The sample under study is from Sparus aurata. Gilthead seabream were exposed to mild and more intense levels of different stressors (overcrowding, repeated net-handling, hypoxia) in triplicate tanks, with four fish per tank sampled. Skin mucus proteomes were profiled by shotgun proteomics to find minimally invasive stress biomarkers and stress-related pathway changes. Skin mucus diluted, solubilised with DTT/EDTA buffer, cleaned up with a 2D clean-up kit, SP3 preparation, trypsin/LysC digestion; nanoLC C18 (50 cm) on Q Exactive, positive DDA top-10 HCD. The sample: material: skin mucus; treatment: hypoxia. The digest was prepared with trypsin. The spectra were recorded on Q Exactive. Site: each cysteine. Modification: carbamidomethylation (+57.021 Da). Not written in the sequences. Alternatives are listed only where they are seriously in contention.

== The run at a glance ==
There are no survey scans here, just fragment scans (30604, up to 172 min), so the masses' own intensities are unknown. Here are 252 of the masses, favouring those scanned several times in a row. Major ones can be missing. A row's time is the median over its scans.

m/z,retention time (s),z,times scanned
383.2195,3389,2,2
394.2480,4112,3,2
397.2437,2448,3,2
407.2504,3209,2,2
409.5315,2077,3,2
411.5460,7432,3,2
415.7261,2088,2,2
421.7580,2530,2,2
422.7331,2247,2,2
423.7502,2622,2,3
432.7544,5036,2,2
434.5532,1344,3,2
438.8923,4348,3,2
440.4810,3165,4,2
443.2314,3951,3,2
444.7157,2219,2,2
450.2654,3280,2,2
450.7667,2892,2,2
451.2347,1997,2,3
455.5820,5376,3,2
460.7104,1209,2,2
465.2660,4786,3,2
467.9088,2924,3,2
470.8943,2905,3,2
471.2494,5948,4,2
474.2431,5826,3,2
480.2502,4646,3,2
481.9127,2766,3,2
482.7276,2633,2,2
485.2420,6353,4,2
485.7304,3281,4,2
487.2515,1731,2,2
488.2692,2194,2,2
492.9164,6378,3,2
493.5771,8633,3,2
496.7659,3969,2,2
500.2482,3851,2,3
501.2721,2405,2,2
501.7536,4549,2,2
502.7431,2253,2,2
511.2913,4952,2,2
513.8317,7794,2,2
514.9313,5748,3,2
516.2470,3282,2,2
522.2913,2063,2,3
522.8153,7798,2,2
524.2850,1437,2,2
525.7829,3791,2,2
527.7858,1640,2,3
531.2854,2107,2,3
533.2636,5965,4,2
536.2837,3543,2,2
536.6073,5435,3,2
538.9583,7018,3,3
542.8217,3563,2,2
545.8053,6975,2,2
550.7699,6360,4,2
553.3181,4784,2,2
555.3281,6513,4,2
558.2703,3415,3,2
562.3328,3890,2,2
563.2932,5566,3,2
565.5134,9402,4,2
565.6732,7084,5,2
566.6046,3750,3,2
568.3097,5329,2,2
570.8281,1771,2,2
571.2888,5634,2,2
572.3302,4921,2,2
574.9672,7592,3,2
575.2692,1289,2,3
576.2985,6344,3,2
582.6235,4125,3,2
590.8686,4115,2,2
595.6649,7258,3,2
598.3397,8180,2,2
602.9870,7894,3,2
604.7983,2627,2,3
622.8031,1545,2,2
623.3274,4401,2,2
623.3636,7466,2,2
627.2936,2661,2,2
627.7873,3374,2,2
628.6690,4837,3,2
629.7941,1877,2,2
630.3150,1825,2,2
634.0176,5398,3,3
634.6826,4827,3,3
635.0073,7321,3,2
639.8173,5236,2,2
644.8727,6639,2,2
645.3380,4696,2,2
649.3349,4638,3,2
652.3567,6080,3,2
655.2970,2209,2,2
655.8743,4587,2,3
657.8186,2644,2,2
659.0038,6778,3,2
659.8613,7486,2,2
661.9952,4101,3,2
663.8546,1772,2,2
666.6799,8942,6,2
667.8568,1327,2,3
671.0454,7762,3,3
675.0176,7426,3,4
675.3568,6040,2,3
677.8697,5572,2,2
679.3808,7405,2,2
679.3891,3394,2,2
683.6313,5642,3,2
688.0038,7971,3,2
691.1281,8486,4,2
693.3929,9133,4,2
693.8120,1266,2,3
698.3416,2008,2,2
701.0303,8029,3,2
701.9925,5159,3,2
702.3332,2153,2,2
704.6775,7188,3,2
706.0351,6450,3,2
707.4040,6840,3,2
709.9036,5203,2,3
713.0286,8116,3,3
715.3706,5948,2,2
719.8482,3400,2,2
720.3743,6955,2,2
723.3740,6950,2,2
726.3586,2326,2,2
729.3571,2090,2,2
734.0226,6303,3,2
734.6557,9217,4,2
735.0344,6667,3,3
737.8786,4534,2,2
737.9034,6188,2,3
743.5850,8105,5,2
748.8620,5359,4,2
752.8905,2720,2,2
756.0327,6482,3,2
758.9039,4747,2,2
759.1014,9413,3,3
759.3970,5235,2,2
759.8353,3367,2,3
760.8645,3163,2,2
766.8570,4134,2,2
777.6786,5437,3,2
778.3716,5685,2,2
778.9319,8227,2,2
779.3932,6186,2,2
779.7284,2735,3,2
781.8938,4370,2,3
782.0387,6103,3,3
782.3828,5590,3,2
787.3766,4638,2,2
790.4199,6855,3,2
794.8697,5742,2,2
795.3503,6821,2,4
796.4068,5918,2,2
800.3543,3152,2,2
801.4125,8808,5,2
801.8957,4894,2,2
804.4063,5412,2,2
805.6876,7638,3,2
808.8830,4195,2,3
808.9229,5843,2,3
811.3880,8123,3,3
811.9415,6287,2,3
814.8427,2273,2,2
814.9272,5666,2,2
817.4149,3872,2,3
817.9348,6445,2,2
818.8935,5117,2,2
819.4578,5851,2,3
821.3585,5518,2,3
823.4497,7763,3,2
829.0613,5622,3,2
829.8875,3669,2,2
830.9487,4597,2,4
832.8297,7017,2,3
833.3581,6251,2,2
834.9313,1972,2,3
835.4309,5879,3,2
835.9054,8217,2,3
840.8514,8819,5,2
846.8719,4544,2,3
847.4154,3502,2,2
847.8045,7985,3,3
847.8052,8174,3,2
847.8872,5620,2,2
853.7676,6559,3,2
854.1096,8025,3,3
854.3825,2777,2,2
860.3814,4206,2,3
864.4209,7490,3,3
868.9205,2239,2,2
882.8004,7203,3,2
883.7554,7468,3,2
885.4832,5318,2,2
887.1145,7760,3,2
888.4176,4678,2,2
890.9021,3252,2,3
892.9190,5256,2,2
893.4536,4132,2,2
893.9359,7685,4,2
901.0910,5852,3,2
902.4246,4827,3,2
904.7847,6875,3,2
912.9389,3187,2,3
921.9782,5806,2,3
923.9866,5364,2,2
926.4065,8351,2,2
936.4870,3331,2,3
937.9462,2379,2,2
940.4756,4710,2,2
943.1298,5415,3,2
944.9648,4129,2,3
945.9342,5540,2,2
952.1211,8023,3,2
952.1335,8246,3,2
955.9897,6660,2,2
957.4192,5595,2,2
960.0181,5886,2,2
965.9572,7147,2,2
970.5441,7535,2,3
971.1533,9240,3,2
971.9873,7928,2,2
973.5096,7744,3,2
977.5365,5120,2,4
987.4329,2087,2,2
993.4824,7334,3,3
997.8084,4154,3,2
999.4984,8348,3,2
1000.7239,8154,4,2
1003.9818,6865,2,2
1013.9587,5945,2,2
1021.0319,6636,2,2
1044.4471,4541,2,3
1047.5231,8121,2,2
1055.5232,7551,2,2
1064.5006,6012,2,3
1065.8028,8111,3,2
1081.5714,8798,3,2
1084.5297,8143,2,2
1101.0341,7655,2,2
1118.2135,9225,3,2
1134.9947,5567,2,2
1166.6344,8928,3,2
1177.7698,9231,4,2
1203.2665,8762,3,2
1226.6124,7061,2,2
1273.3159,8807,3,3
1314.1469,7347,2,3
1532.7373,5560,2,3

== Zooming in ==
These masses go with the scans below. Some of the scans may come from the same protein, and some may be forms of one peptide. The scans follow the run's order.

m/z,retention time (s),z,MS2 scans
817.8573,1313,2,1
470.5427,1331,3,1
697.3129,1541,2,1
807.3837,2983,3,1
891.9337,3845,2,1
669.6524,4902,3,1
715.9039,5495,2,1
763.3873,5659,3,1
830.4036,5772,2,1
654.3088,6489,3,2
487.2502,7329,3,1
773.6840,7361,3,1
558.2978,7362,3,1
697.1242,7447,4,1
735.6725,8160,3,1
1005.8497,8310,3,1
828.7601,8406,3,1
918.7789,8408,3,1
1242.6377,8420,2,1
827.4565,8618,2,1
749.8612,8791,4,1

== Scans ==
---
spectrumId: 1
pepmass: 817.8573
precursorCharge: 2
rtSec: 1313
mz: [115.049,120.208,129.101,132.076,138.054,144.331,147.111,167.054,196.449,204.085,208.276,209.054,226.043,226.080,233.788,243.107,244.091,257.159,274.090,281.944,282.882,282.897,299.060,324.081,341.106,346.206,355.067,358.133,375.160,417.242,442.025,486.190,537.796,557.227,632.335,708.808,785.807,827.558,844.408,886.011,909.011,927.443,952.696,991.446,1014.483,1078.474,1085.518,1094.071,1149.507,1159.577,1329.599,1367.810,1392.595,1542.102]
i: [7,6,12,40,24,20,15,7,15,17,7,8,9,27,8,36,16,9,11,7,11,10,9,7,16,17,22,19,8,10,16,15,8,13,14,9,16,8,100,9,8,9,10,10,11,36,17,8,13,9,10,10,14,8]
Possible identities:
1) NQDQASM(+15.99)PDNTAAQK (confidence 99%)
Assignments:
m/z 129.101: y1-H2O
m/z 147.111: y1
m/z 226.080: b2-NH3
m/z 243.107: b2
m/z 244.091: int. QD
m/z 257.159: y2-H2O
m/z 341.106: b3-NH3
m/z 346.206: y3
m/z 358.133: b3
m/z 417.242: y4
m/z 486.190: b4
m/z 557.227: b5
m/z 632.335: y6
m/z 844.408: y8
m/z 927.443: y9-CH4SO
m/z 991.446: y9
m/z 1014.483: y10-CH4SO
m/z 1078.474: y10
m/z 1085.518: y11-CH4SO
m/z 1149.507: y11
m/z 1392.595: y13

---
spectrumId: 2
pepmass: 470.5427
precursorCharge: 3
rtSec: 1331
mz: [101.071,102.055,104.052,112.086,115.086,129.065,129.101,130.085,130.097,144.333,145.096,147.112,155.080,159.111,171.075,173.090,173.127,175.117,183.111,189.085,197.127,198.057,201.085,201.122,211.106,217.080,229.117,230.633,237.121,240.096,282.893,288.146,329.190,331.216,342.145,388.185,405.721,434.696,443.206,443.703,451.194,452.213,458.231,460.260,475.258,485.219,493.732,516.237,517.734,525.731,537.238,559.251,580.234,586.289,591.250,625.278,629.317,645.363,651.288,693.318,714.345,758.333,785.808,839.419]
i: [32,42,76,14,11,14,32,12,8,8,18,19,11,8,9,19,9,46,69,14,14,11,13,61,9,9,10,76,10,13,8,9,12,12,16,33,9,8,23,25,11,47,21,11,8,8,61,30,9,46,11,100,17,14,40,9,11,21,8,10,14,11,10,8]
Possible identities:
1) EVMM(+15.99)QAEDERR (confidence 98%)
Assignments:
m/z 101.071: Imm-Q
m/z 102.055: a1
m/z 104.052: Imm-M
m/z 112.086: Imm-R-NH3
m/z 173.090: int. AE-CO
m/z 175.117: y1
m/z 201.085: int. AE
m/z 201.122: a2
m/z 211.106: b2-H2O
m/z 229.117: b2
m/z 230.633: y3 2+
m/z 288.146: y4 2+
m/z 331.216: y2
m/z 342.145: b3-H2O
m/z 388.185: y6 2+
m/z 443.206: y7-H2O 2+
m/z 443.703: y7-NH3 2+
m/z 452.213: y7 2+
m/z 460.260: y3
m/z 493.732: y8-CH4SO 2+
m/z 525.731: y8 2+
m/z 559.251: y9-CH4SO 2+
m/z 591.250: y9 2+
m/z 758.333: y6-NH3
Likely also present: RATEQQLEEM(+15.99)R/3 at m/z 469.56, with b3 329.190, y3 451.194, b4 458.231, y4 580.234, b5 586.289, y5 693.318, b6 714.345

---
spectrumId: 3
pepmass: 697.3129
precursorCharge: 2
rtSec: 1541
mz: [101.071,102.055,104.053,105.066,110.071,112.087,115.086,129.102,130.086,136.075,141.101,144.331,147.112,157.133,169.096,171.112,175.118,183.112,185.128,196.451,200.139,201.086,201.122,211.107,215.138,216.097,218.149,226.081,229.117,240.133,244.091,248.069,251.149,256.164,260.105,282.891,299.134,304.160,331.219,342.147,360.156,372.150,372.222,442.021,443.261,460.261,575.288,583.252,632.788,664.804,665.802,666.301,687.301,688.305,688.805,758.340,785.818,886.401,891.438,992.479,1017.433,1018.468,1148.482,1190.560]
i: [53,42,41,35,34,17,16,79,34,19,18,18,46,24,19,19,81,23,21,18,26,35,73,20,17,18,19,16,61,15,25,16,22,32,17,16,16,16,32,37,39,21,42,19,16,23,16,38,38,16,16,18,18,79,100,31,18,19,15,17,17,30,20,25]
Against scan 2, the neutral mass is about 16.00 Da lighter. Recurring here: scan 2's b2, y1, y2 and y3. Moved by the same mass, divided by the ion's charge: scan 2's y9 2+ to 583.252.
Possible identities:
1) EVMMQAEDERR (confidence 99%)
Assignments:
m/z 101.071: Imm-Q
m/z 102.055: a1
m/z 104.053: Imm-M
m/z 112.087: Imm-R-NH3
m/z 175.118: y1
m/z 201.086: int. AE
m/z 201.122: a2
m/z 211.107: b2-H2O
m/z 229.117: b2
m/z 260.105: int. MQ
m/z 331.219: y2
m/z 342.147: b3-H2O
m/z 360.156: b3
m/z 460.261: y3
m/z 575.288: y4
m/z 583.252: y9 2+
m/z 632.788: y10 2+
m/z 687.301: y5-NH3
m/z 688.305: precursor-H2O 2+
m/z 688.805: precursor-H2O 2+ isotope
m/z 758.340: y6-NH3
m/z 886.401: y7-NH3
m/z 1017.433: y8-NH3
m/z 1148.482: y9-NH3

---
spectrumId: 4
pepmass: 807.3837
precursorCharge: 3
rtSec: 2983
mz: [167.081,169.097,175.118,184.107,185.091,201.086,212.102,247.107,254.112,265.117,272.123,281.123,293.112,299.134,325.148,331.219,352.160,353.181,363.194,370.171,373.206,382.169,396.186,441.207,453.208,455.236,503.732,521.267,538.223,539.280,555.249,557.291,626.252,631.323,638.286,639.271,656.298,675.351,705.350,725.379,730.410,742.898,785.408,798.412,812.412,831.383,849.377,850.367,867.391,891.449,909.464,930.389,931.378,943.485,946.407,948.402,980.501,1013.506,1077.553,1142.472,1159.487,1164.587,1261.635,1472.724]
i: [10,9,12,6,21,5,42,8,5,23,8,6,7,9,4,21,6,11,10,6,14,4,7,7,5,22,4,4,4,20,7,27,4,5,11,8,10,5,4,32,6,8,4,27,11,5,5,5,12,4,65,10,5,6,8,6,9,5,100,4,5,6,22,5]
Possible identities:
1) EYPNSAANTPNPSPAPSPAPSPEK (confidence 90%)
Assignments:
m/z 167.081: int. PS-H2O
m/z 169.097: int. PA
m/z 184.107: int. PN-CO
m/z 185.091: int. PS
m/z 212.102: int. PN
m/z 265.117: a2
m/z 281.123: int. PNS-H2O
m/z 293.112: b2
m/z 299.134: int. PNS
m/z 353.181: int. PSPA
m/z 363.194: y7 2+
m/z 370.171: int. PNSA
m/z 373.206: y3
m/z 396.186: int. PNPS
m/z 441.207: int. PNSAA
m/z 455.236: y9 2+
m/z 521.267: int. PAPSPA
m/z 539.280: y11 2+
m/z 555.249: int. PNSAAN
m/z 557.291: y5
m/z 631.323: y13 2+
m/z 725.379: y7
m/z 812.412: y8
m/z 891.449: y9-H2O
m/z 909.464: y9
m/z 930.389: b9-H2O
m/z 931.378: b9-NH3
m/z 948.402: b9
m/z 980.501: y10
m/z 1077.553: y11
m/z 1142.472: b11-NH3
m/z 1159.487: b11
m/z 1164.587: y12
m/z 1261.635: y13
m/z 1472.724: y15

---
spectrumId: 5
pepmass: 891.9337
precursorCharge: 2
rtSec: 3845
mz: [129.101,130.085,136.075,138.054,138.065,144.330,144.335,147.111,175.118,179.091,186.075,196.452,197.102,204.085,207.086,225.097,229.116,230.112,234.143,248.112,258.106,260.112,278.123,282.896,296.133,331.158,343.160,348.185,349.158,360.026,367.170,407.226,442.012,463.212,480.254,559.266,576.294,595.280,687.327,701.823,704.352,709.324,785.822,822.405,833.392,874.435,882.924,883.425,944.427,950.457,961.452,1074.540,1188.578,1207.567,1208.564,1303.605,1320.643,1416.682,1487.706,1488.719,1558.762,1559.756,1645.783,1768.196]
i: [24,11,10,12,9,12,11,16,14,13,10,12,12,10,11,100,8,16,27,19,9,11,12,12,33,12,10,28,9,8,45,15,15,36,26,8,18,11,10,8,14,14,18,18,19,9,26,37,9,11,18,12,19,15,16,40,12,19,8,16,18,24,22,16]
Possible identities:
1) HSAAIDNLQEQLDNSK (confidence 99%)
Assignments:
m/z 129.101: y1-H2O
m/z 130.085: y1-NH3
m/z 147.111: y1
m/z 197.102: a2
m/z 207.086: b2-H2O
m/z 225.097: b2
m/z 229.116: int. ID
m/z 230.112: int. SAA
m/z 234.143: y2
m/z 258.106: int. QE
m/z 278.123: b3-H2O
m/z 296.133: b3
m/z 331.158: y3-NH3
m/z 343.160: int. IDN
m/z 348.185: y3
m/z 349.158: b4-H2O
m/z 367.170: b4
m/z 463.212: y4
m/z 480.254: b5
m/z 559.266: y5-NH3
m/z 576.294: y5
m/z 595.280: b6
m/z 687.327: y6-NH3
m/z 704.352: y6
m/z 709.324: b7
m/z 822.405: b8
m/z 833.392: y7
m/z 882.924: precursor-H2O 2+
m/z 883.425: precursor-NH3 2+
m/z 944.427: y8-NH3
m/z 950.457: b9
m/z 961.452: y8
m/z 1074.540: y9
m/z 1188.578: y10
m/z 1207.567: b11
m/z 1208.564: b11 isotope
m/z 1303.605: y11
m/z 1320.643: b12
m/z 1416.682: y12
m/z 1558.762: y14
m/z 1559.756: y14 isotope
m/z 1645.783: y15

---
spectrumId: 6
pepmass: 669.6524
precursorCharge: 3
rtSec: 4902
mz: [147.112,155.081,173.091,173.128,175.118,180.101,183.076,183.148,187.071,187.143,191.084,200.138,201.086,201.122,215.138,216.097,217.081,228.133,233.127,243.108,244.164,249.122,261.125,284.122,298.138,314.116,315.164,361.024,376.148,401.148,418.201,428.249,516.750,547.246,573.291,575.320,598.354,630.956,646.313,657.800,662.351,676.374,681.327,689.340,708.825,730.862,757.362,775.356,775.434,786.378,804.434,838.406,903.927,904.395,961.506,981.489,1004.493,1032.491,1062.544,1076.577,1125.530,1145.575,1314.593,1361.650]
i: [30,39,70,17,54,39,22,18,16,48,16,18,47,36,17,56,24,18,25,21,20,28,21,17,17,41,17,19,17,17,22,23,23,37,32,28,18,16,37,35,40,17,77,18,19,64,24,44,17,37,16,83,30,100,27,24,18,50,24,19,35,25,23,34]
Possible identities:
1) EAMSQVSELKEEVENER (confidence 99%)
Assignments:
m/z 173.091: a2
m/z 175.118: y1
m/z 183.076: b2-H2O
m/z 200.138: int. QV-CO
m/z 201.086: b2
m/z 216.097: int. SQ
m/z 217.081: int. SE
m/z 228.133: int. QV
m/z 314.116: b3-H2O
m/z 315.164: int. SQV
m/z 401.148: b4-H2O
m/z 418.201: y3
m/z 516.750: y8 2+
m/z 547.246: y4
m/z 573.291: y9 2+
m/z 646.313: y5
m/z 775.356: y6
m/z 838.406: y14 2+
m/z 903.927: y15 2+
m/z 904.395: y7
m/z 1032.491: y8
m/z 1145.575: y9

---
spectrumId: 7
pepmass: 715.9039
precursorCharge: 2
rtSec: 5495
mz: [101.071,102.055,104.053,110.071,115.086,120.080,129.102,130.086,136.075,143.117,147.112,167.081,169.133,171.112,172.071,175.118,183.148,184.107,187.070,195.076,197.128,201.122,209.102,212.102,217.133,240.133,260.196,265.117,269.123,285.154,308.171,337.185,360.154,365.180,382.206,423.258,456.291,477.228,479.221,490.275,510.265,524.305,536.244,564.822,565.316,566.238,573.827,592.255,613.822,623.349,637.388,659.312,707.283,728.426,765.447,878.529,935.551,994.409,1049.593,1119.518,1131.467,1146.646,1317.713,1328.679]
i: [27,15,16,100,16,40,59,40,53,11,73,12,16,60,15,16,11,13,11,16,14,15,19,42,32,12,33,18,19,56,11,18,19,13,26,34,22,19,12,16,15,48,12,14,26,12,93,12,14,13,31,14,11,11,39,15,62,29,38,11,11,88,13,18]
Possible identities:
1) IGNPNGLQITYLK (confidence 99%)
Assignments:
m/z 101.071: Imm-Q
m/z 129.102: y1-H2O
m/z 130.086: y1-NH3
m/z 136.075: Imm-Y
m/z 143.117: a2
m/z 147.112: y1
m/z 171.112: b2
m/z 172.071: int. GN
m/z 184.107: int. NP-CO
m/z 212.102: int. NP
m/z 260.196: y2
m/z 265.117: int. TY
m/z 269.123: int. GNP
m/z 285.154: b3
m/z 365.180: b4-NH3
m/z 382.206: b4
m/z 423.258: y3
m/z 479.221: b5-NH3
m/z 510.265: int. PNGLQ
m/z 524.305: y4
m/z 536.244: b6-NH3
m/z 564.822: y10-H2O 2+
m/z 565.316: y10-NH3 2+
m/z 573.827: y10 2+
m/z 623.349: int. PNGLQI
m/z 637.388: y5
m/z 765.447: y6
m/z 878.529: y7
m/z 935.551: y8
m/z 1049.593: y9
m/z 1146.646: y10
m/z 1317.713: y12

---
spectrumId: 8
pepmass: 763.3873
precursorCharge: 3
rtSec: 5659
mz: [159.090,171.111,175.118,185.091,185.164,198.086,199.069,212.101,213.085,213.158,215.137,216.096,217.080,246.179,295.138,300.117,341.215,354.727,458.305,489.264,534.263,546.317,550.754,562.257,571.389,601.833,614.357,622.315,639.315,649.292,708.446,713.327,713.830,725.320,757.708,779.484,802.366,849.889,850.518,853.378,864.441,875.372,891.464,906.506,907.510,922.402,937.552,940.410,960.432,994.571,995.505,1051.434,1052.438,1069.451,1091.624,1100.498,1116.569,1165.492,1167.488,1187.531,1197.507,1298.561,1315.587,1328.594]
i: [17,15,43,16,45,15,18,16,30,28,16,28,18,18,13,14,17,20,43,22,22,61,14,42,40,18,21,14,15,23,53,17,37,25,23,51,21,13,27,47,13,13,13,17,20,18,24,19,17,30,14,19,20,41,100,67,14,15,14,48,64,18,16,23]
Possible identities:
1) (-17.03)-QAIEHYQSEQPGSAAHLALVR (confidence 99%)
Assignments:
m/z 175.118: y1
m/z 185.164: int. LV-CO
m/z 198.086: int. QS-H2O
m/z 199.069: int. SE-H2O
m/z 213.158: int. LV
m/z 216.096: int. QS
m/z 217.080: int. SE
m/z 354.727: y6 2+
m/z 458.305: y4
m/z 534.263: a5
m/z 546.317: y11 2+
m/z 562.257: b5
m/z 571.389: y5
m/z 601.833: y12-NH3 2+
m/z 708.446: y6
m/z 725.320: b6
m/z 757.708: precursor-NH3 3+
m/z 779.484: y7
m/z 850.518: y8
m/z 853.378: b7
m/z 922.402: b8-H2O
m/z 937.552: y9
m/z 940.410: b8
m/z 994.571: y10
m/z 1051.434: b9-H2O
m/z 1052.438: b9-H2O isotope
m/z 1069.451: b9
m/z 1091.624: y11
m/z 1197.507: b10

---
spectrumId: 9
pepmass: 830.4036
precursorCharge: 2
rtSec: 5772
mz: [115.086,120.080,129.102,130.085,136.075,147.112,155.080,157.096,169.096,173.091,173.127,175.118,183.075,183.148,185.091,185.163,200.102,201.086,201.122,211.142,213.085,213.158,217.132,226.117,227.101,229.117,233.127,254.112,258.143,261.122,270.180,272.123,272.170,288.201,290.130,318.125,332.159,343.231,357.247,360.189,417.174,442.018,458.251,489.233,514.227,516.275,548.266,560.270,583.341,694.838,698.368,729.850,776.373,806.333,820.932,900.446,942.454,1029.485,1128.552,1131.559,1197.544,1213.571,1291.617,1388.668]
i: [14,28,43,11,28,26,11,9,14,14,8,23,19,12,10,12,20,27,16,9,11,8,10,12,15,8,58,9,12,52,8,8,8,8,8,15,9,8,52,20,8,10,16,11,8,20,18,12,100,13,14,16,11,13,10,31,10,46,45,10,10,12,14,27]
Possible identities:
1) EAAPYVEAMDPEPLK (confidence 99%)
Assignments:
m/z 129.102: y1-H2O
m/z 130.085: y1-NH3
m/z 136.075: Imm-Y
m/z 147.112: y1
m/z 169.096: int. AP
m/z 173.091: a2
m/z 183.075: b2-H2O
m/z 183.148: int. PL-CO
m/z 185.091: int. DP-CO
m/z 201.086: b2
m/z 201.122: int. VE-CO
m/z 211.142: int. PL
m/z 213.085: int. DP
m/z 227.101: int. PE
m/z 229.117: int. VE
m/z 233.127: int. PY-CO
m/z 254.112: b3-H2O
m/z 261.122: int. PY
m/z 272.123: b3
m/z 332.159: int. APY
m/z 357.247: y3
m/z 360.189: int. PYV
m/z 489.233: int. PYVE
m/z 514.227: b5-H2O
m/z 560.270: int. PYVEA
m/z 583.341: y5
m/z 694.838: y12 2+
m/z 698.368: y6
m/z 900.446: y8
m/z 1029.485: y9
m/z 1128.552: y10
m/z 1291.617: y11
m/z 1388.668: y12

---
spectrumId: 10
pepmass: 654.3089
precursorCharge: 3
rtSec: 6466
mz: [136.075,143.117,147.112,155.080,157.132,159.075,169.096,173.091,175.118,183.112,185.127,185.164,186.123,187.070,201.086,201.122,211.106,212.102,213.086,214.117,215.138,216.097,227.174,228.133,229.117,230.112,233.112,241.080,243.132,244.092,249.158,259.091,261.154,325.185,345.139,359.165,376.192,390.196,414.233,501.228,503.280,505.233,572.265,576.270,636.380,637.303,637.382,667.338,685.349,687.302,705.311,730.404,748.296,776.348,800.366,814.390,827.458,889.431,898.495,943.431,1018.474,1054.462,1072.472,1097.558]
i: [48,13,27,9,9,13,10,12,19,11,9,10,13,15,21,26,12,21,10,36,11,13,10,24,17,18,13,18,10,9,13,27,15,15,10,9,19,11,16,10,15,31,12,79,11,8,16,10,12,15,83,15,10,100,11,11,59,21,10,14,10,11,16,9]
Possible identities:
1) VQTQDLEEELAEAENSR (confidence 99%)
Assignments:
m/z 157.132: int. LA-CO
m/z 173.091: int. AE-CO
m/z 175.118: y1
m/z 185.127: int. LA
m/z 201.086: int. AE
m/z 201.122: int. DL-CO
m/z 211.106: b2-NH3
m/z 212.102: int. QT-H2O
m/z 215.138: int. LE-CO
m/z 216.097: int. QD-CO
m/z 228.133: b2
m/z 229.117: int. DL
m/z 230.112: int. QT
m/z 241.080: int. EE-H2O
m/z 243.132: int. LE
m/z 244.092: int. QD
m/z 259.091: int. EE
m/z 345.139: int. TQD
m/z 359.165: y3-NH3
m/z 376.192: y3
m/z 501.228: y9-NH3 2+
m/z 505.233: y4
m/z 572.265: b5
m/z 576.270: y5
m/z 667.338: b6-H2O
m/z 685.349: b6
m/z 687.302: y6-H2O
m/z 705.311: y6
m/z 776.348: y7
m/z 814.390: b7
m/z 889.431: y8
m/z 943.431: b8
m/z 1018.474: y9
m/z 1054.462: b9-H2O
m/z 1072.472: b9

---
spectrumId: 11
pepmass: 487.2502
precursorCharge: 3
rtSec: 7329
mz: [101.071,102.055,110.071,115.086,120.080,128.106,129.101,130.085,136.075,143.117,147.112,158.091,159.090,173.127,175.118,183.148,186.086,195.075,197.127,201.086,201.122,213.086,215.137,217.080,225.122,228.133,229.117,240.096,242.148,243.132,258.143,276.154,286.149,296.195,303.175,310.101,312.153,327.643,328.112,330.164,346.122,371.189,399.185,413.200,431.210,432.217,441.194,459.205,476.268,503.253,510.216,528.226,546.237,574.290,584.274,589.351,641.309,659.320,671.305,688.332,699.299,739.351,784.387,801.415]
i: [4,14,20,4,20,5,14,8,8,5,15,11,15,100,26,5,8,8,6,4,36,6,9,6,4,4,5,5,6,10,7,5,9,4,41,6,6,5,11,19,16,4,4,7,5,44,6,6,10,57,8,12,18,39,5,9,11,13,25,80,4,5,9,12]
Possible identities:
1) SLETDLLNAAEQR (confidence 99%)
Assignments:
m/z 101.071: Imm-Q
m/z 102.055: Imm-E
m/z 158.091: y1-NH3
m/z 173.127: a2
m/z 175.118: y1
m/z 186.086: int. NA
m/z 201.086: int. AE
m/z 201.122: b2
m/z 215.137: int. LE-CO
m/z 217.080: int. TD
m/z 225.122: int. LE-H2O
m/z 228.133: int. LN
m/z 229.117: int. DL
m/z 243.132: int. LE
m/z 286.149: y2-NH3
m/z 303.175: y2
m/z 312.153: b3-H2O
m/z 328.112: int. ETD-H2O
m/z 330.164: b3
m/z 346.122: int. ETD
m/z 413.200: b4-H2O
m/z 431.210: b4
m/z 432.217: y3
m/z 459.205: int. LETD
m/z 503.253: y4
m/z 528.226: b5-H2O
m/z 546.237: b5
m/z 574.290: y5
m/z 641.309: b6-H2O
m/z 659.320: b6
m/z 671.305: y6-NH3
m/z 688.332: y6
m/z 784.387: y7-NH3
m/z 801.415: y7

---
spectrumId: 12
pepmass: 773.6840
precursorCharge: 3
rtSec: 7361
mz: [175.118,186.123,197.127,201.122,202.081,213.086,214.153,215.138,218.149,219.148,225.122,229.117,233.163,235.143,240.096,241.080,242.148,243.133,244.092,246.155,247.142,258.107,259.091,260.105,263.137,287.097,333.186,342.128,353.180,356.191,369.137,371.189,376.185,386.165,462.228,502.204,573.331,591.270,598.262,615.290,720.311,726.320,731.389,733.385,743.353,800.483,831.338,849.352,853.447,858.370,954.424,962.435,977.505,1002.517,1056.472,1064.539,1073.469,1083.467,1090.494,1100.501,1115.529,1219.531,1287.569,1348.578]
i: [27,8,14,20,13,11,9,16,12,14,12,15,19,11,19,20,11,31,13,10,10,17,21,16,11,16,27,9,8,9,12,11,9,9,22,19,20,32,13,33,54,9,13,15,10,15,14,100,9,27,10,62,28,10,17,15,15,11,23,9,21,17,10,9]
Possible identities:
1) MQQNIQDLEEQLEEEESAR (confidence 99%)
Assignments:
m/z 175.118: y1
m/z 201.122: int. DL-CO
m/z 214.153: int. IQ-CO
m/z 215.138: int. LE-CO
m/z 225.122: int. LE-H2O
m/z 229.117: int. DL
m/z 240.096: int. EQ-H2O
m/z 241.080: int. EE-H2O
m/z 242.148: int. IQ
m/z 243.133: int. LE
m/z 244.092: int. QD
m/z 246.155: y2
m/z 258.107: int. EQ
m/z 259.091: int. EE
m/z 260.105: b2
m/z 333.186: y3
m/z 353.180: int. EQL-H2O
m/z 356.191: int. QNI
m/z 371.189: int. EQL
m/z 462.228: y4
m/z 502.204: b4
m/z 591.270: y5
m/z 598.262: b5-NH3
m/z 615.290: b5
m/z 720.311: y6
m/z 726.320: b6-NH3
m/z 743.353: b6
m/z 831.338: y7-H2O
m/z 849.352: y7
m/z 858.370: b7
m/z 954.424: b8-NH3
m/z 962.435: y8
m/z 1073.469: y9-NH3
m/z 1083.467: b9-NH3
m/z 1090.494: y9
m/z 1100.501: b9
m/z 1219.531: y10
m/z 1348.578: y11

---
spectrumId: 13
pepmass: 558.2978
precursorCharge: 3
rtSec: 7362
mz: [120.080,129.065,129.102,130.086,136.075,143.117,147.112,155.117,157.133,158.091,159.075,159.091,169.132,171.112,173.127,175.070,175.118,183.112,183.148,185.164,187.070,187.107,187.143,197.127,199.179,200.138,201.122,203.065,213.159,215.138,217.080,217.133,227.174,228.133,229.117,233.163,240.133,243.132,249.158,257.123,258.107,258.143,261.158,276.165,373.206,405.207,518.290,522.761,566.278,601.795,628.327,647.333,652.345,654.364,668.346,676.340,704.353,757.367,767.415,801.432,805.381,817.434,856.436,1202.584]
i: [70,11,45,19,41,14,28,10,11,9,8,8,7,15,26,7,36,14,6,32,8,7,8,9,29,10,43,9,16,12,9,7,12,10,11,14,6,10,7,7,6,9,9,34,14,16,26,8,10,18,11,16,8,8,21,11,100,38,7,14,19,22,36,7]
Possible identities:
1) KQELEEVLGELETR (confidence 99%)
Assignments:
m/z 120.080: b2-H2O 2+
m/z 158.091: y1-NH3
m/z 175.118: y1
m/z 240.133: b2-NH3
m/z 276.165: y2
m/z 405.207: y3
m/z 518.290: y4
m/z 628.327: b5
m/z 647.333: y5
m/z 704.353: y6
m/z 757.367: b6
m/z 817.434: y7
m/z 856.436: b7

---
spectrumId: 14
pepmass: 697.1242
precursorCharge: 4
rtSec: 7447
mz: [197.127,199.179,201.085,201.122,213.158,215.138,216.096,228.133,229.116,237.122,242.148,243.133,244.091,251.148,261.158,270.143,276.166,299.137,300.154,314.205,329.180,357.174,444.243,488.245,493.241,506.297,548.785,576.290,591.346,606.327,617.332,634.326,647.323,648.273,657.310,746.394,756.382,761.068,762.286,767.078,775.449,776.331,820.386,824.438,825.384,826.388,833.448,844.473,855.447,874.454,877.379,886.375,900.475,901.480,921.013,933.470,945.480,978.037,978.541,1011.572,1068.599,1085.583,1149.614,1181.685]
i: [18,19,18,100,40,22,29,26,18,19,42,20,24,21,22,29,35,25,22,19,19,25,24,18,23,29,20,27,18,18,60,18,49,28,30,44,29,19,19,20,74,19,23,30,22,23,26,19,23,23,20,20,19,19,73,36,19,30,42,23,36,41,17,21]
Possible identities:
1) LSSSLQSQNPGHPRPVLIQVAQLCR (confidence 90%)
Assignments:
m/z 201.122: b2
m/z 270.143: b3-H2O
m/z 329.180: int. SLQ
m/z 357.174: b4-H2O
m/z 576.290: y4
m/z 647.323: y5
m/z 746.394: y6
m/z 775.449: y13 2+
m/z 833.448: y22 3+
m/z 874.454: y7
m/z 921.013: y16 2+
m/z 978.037: y17 2+
m/z 978.541: y17 2+ isotope
m/z 1085.583: y19 2+
m/z 1149.614: y20 2+

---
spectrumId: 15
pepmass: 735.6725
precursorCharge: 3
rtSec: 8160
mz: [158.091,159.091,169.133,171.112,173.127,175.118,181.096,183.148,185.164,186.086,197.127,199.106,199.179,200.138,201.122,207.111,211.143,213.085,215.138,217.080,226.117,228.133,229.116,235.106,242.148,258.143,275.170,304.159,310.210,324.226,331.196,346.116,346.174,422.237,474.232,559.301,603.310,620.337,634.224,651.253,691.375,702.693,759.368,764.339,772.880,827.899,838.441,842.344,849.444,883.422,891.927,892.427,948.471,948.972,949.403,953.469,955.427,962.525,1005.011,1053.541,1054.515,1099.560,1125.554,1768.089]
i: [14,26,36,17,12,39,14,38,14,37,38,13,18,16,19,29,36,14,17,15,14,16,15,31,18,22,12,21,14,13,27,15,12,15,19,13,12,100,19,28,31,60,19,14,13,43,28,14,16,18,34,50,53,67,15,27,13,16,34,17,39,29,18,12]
Possible identities:
1) YAACNAIGQMATDFAPTFQK (confidence 99%)
Assignments:
m/z 207.111: a2
m/z 235.106: b2
m/z 242.148: int. AIG
m/z 258.143: y2-NH3
m/z 275.170: y2
m/z 346.116: int. ACN
m/z 346.174: int. PTF
m/z 422.237: y3
m/z 474.232: int. PTFQ
m/z 603.310: y5-NH3
m/z 620.337: y5
m/z 634.224: b6-NH3
m/z 651.253: b6
m/z 691.375: y6
m/z 764.339: b7
m/z 838.441: y7
m/z 953.469: y8
m/z 1054.515: y9
m/z 1125.554: y10

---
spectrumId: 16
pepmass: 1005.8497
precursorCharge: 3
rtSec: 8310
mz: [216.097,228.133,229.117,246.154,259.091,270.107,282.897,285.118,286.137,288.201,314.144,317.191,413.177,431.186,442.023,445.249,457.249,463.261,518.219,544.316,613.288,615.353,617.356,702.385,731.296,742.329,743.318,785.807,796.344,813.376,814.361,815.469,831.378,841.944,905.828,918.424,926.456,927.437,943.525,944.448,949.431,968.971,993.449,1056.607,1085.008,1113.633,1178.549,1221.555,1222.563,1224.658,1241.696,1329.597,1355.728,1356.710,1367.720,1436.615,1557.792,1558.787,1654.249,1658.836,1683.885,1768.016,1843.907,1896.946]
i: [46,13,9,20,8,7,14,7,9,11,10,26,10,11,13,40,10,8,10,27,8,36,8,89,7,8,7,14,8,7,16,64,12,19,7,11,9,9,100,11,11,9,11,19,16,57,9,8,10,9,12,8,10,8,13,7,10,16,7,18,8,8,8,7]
Possible identities: no peptide assigned
Part of the spectrum fits: SQNTSLEAIVQNATSDNQGIQLSAVQAAR/3 at m/z 1005.51, with b2 216.097, y2 246.154, y3 317.191, b4 431.186, y4 445.249, b5 518.219, y6 615.353, y7 702.385, y8 815.469, y9 943.525, y11 1113.633, y12 1241.696, y15 1557.792, y16 1658.836

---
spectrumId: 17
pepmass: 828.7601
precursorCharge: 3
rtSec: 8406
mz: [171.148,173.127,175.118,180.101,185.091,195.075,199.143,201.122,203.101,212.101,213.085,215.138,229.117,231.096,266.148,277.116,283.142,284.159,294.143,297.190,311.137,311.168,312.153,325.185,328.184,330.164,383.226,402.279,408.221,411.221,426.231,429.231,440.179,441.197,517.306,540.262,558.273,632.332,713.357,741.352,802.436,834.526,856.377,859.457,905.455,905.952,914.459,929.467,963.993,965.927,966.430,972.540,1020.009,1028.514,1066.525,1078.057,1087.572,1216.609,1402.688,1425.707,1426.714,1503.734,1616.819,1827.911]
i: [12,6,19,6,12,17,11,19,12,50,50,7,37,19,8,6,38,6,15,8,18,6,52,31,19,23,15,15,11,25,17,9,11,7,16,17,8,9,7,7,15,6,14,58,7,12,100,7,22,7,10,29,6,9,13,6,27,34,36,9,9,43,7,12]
Possible identities:
1) ETVVEVPNITWEDIGGLDDVKR (confidence 99%)
Assignments:
m/z 171.148: int. VV-CO
m/z 173.127: int. TV-CO
m/z 175.118: y1
m/z 199.143: int. VV
m/z 201.122: int. TV
m/z 203.101: a2
m/z 212.101: int. PN
m/z 213.085: b2-H2O
m/z 215.138: int. IT
m/z 229.117: int. VE
m/z 231.096: b2
m/z 311.168: int. VPN
m/z 312.153: b3-H2O
m/z 325.185: int. PNI
m/z 328.184: int. VVE
m/z 330.164: b3
m/z 402.279: y3
m/z 411.221: b4-H2O
m/z 426.231: int. PNIT
m/z 429.231: b4
m/z 517.306: y4
m/z 540.262: b5-H2O
m/z 558.273: b5
m/z 632.332: y5
m/z 741.352: int. PNITWE
m/z 802.436: y7
m/z 859.457: y8
m/z 905.455: y16-H2O 2+
m/z 905.952: y16-NH3 2+
m/z 914.459: y16 2+
m/z 963.993: y17 2+
m/z 972.540: y9
m/z 1020.009: y18-NH3 2+
m/z 1028.514: y18 2+
m/z 1078.057: y19 2+
m/z 1087.572: y10
m/z 1216.609: y11
m/z 1402.688: y12
m/z 1503.734: y13
m/z 1616.819: y14
m/z 1827.911: y16

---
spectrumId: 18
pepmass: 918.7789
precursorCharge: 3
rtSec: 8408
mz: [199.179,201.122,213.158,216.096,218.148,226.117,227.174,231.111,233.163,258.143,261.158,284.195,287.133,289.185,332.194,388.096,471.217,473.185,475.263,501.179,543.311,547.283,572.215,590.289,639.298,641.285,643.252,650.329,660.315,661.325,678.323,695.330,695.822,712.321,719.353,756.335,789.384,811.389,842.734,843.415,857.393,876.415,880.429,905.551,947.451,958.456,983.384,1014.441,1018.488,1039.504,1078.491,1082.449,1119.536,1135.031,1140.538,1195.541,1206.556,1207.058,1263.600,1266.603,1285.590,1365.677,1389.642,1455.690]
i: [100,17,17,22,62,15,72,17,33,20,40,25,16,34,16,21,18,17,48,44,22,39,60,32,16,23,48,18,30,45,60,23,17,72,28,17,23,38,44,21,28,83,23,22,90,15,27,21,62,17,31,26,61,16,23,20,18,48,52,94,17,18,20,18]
Possible identities:
1) FLASGAMPGSPTSNAVFTAASQADWAAK (confidence 99%)
Assignments:
m/z 201.122: y2-NH3
m/z 216.096: int. SQ
m/z 218.148: y2
m/z 233.163: a2
m/z 261.158: b2
m/z 287.133: y5-NH3 2+
m/z 289.185: y3
m/z 332.194: b3
m/z 471.217: int. PTSNA
m/z 475.263: y4
m/z 547.283: b6
m/z 590.289: y5
m/z 650.329: a7
m/z 660.315: b7-H2O
m/z 661.325: y6
m/z 678.323: b7
m/z 789.384: y7
m/z 876.415: y8
m/z 947.451: y9
m/z 1018.488: y10
m/z 1119.536: y11
m/z 1266.603: y12
m/z 1365.677: y13
m/z 1389.642: b15

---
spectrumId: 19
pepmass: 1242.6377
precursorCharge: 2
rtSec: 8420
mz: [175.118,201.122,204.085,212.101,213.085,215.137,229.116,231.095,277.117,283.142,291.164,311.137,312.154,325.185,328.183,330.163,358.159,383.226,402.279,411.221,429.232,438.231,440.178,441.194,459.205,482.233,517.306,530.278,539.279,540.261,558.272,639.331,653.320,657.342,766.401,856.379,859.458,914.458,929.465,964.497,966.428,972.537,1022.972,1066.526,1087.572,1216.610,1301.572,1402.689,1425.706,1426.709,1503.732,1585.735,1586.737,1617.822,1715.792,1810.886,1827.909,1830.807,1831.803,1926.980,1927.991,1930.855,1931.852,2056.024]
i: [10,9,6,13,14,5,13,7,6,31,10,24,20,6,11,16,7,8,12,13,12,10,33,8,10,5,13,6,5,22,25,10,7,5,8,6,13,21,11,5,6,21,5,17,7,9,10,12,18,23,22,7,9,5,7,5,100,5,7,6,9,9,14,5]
Same neutral mass as scan 17, in a different charge state and at about the same time. The peaks in common include scan 17's y8, y9, y10, y11, y12, y13, y16 and y16 2+.
Possible identities:
1) ETVVEVPNITWEDIGGLDDVKR (confidence 99%)
Assignments:
m/z 175.118: y1
m/z 201.122: int. TV
m/z 212.101: int. PN
m/z 213.085: b2-H2O
m/z 215.137: int. IT
m/z 229.116: int. VE
m/z 231.095: b2
m/z 312.154: b3-H2O
m/z 325.185: int. PNI
m/z 328.183: int. VVE
m/z 330.163: b3
m/z 358.159: int. EDI
m/z 402.279: y3
m/z 411.221: b4-H2O
m/z 429.232: b4
m/z 517.306: y4
m/z 530.278: a5
m/z 540.261: b5-H2O
m/z 558.272: b5
m/z 639.331: b6-H2O
m/z 657.342: b6
m/z 859.458: y8
m/z 914.458: y16 2+
m/z 964.497: b9-NH3
m/z 972.537: y9
m/z 1087.572: y10
m/z 1216.610: y11
m/z 1402.689: y12
m/z 1503.732: y13
m/z 1810.886: y16-NH3
m/z 1827.909: y16
m/z 1926.980: y17
m/z 1927.991: y17 isotope
m/z 2056.024: y18
Likely also present: YFEITDECPYVHYLNTFGSK/2 at m/z 1242.07, with y3 291.164, b2 311.137, y4 438.231, b3 440.178, y5 539.279, y6 653.320, y7 766.401, y8 929.465, y9 1066.526, y12 1425.706, y13 1585.735, y16 1930.855

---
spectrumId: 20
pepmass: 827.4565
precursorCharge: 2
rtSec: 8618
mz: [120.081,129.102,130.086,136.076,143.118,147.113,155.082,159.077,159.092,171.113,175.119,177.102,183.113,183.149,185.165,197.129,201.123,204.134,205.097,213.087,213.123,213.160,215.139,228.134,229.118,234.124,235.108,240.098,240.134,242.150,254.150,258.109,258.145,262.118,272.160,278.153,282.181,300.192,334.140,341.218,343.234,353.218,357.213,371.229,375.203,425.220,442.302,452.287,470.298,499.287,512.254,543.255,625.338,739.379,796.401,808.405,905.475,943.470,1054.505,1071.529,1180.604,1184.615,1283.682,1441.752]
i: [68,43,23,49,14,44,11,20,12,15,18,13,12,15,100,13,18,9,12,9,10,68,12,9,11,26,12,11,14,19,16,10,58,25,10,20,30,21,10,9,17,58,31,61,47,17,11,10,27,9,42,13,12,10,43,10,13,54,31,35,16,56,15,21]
Possible identities:
1) VISAVLQFGNISFMK (confidence 99%)
Assignments:
m/z 120.081: Imm-F
m/z 129.102: y1-H2O
m/z 130.086: y1-NH3
m/z 143.118: int. AV-CO
m/z 147.113: y1
m/z 159.077: int. SA
m/z 171.113: int. AV
m/z 177.102: int. FG-CO
m/z 183.113: int. IS-H2O
m/z 185.165: a2
m/z 201.123: int. IS
m/z 205.097: int. FG
m/z 213.160: b2
m/z 228.134: int. NI
m/z 235.108: int. SF
m/z 240.134: int. SAV-H2O
m/z 242.150: int. LQ
m/z 254.150: int. ISA-H2O
m/z 258.145: int. SAV
m/z 272.160: int. ISA
m/z 278.153: y2
m/z 282.181: b3-H2O
m/z 300.192: b3
m/z 341.218: int. VLQ
m/z 343.234: a4
m/z 353.218: b4-H2O
m/z 371.229: b4
m/z 425.220: y3
m/z 442.302: a5
m/z 452.287: b5-H2O
m/z 470.298: b5
m/z 512.254: y4
m/z 625.338: y5
m/z 739.379: y6
m/z 796.401: y7
m/z 943.470: y8
m/z 1054.505: y9-NH3
m/z 1071.529: y9
m/z 1184.615: y10
m/z 1283.682: y11
m/z 1441.752: y13

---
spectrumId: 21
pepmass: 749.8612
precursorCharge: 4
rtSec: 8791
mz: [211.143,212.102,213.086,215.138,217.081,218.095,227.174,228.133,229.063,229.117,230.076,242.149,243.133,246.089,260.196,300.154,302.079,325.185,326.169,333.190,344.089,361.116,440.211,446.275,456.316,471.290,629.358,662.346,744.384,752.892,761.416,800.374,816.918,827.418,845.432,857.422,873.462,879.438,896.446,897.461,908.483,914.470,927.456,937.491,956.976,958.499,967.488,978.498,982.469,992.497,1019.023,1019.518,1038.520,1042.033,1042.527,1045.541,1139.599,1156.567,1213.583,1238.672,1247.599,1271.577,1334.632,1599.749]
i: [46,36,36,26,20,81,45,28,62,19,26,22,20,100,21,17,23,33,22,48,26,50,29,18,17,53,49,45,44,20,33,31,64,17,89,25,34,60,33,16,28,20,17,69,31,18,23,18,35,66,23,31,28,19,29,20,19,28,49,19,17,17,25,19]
Possible identities:
1) NMDPLNDNVASLLHQSSDHFVSELWK (confidence 99%)
Assignments:
m/z 211.143: int. PL
m/z 213.086: int. DP
m/z 215.138: int. EL-CO
m/z 217.081: int. SE
m/z 218.095: a2
m/z 227.174: int. LL
m/z 228.133: int. LN
m/z 229.063: b2-NH3
m/z 230.076: int. ND
m/z 243.133: int. EL
m/z 246.089: b2
m/z 325.185: int. PLN
m/z 326.169: int. DPL
m/z 333.190: y2
m/z 344.089: b3-NH3
m/z 361.116: b3
m/z 440.211: int. DPLN
m/z 446.275: y3
m/z 662.346: y5
m/z 744.384: y6-NH3
m/z 761.416: y6
m/z 800.374: y13 2+
m/z 879.438: y23 3+
m/z 908.483: y7
m/z 956.976: y16 2+
m/z 992.497: y17 2+
m/z 1042.033: y18 2+
m/z 1042.527: y18 2+ isotope
m/z 1045.541: y8
m/z 1156.567: y20 2+
m/z 1213.583: y21 2+
m/z 1247.599: y10
m/z 1334.632: y11
m/z 1599.749: y13

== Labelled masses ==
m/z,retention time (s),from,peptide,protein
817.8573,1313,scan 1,NQDQASM(+15.99)PDNTAAQK,myh14
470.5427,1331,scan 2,EVMM(+15.99)QAEDERR,myh14
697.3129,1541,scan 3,EVMMQAEDERR,myh14
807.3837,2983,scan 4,EYPNSAANTPNPSPAPSPAPSPEK,PLPBP
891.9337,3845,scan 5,HSAAIDNLQEQLDNSK,myh14
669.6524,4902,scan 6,EAMSQVSELKEEVENER,myh14
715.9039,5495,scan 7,IGNPNGLQITYLK,ArfGAP with dual PH domains 1 (A0A671U9X5)
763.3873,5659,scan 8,(-17.03)-QAIEHYQSEQPGSAAHLALVR,SRP72
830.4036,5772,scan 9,EAAPYVEAMDPEPLK,Apolipoprotein A-IV (A0A671Z2I7)
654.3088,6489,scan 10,VQTQDLEEELAEAENSR,myh14
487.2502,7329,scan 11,SLETDLLNAAEQR,myh14
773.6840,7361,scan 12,MQQNIQDLEEQLEEEESAR,myh14
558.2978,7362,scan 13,KQELEEVLGELETR,myh14
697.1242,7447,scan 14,LSSSLQSQNPGHPRPVLIQVAQLCR,SRP72
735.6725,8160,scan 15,YAACNAIGQMATDFAPTFQK,IPO5
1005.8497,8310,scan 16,not assigned,-
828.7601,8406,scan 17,ETVVEVPNITWEDIGGLDDVKR,VCP
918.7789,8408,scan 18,FLASGAMPGSPTSNAVFTAASQADWAAK,myh14
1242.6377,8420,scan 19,ETVVEVPNITWEDIGGLDDVKR,VCP
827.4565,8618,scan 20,VISAVLQFGNISFMK,myh14
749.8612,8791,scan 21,NMDPLNDNVASLLHQSSDHFVSELWK,myh14

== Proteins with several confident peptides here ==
- Scans 1, 2, 3, 5, 6, 10, 11, 12, 13, 18, 20 and 21: 11 peptides of Myosin-10-like (myh14, A0A671X426). These scans cover residues 15-42, 366-380, 383-397, 612-637, 961-974, 992-1010, 1026-1038, 1159-1175, 1245-1260, 1590-1606 and 1897-1907 of its 2039 residues.
- Scans 8 and 14: 2 peptides of Signal recognition particle subunit SRP72 (SRP72, A0A671UWD8). These scans cover residues 322-346 and 427-447 of its 668 residues.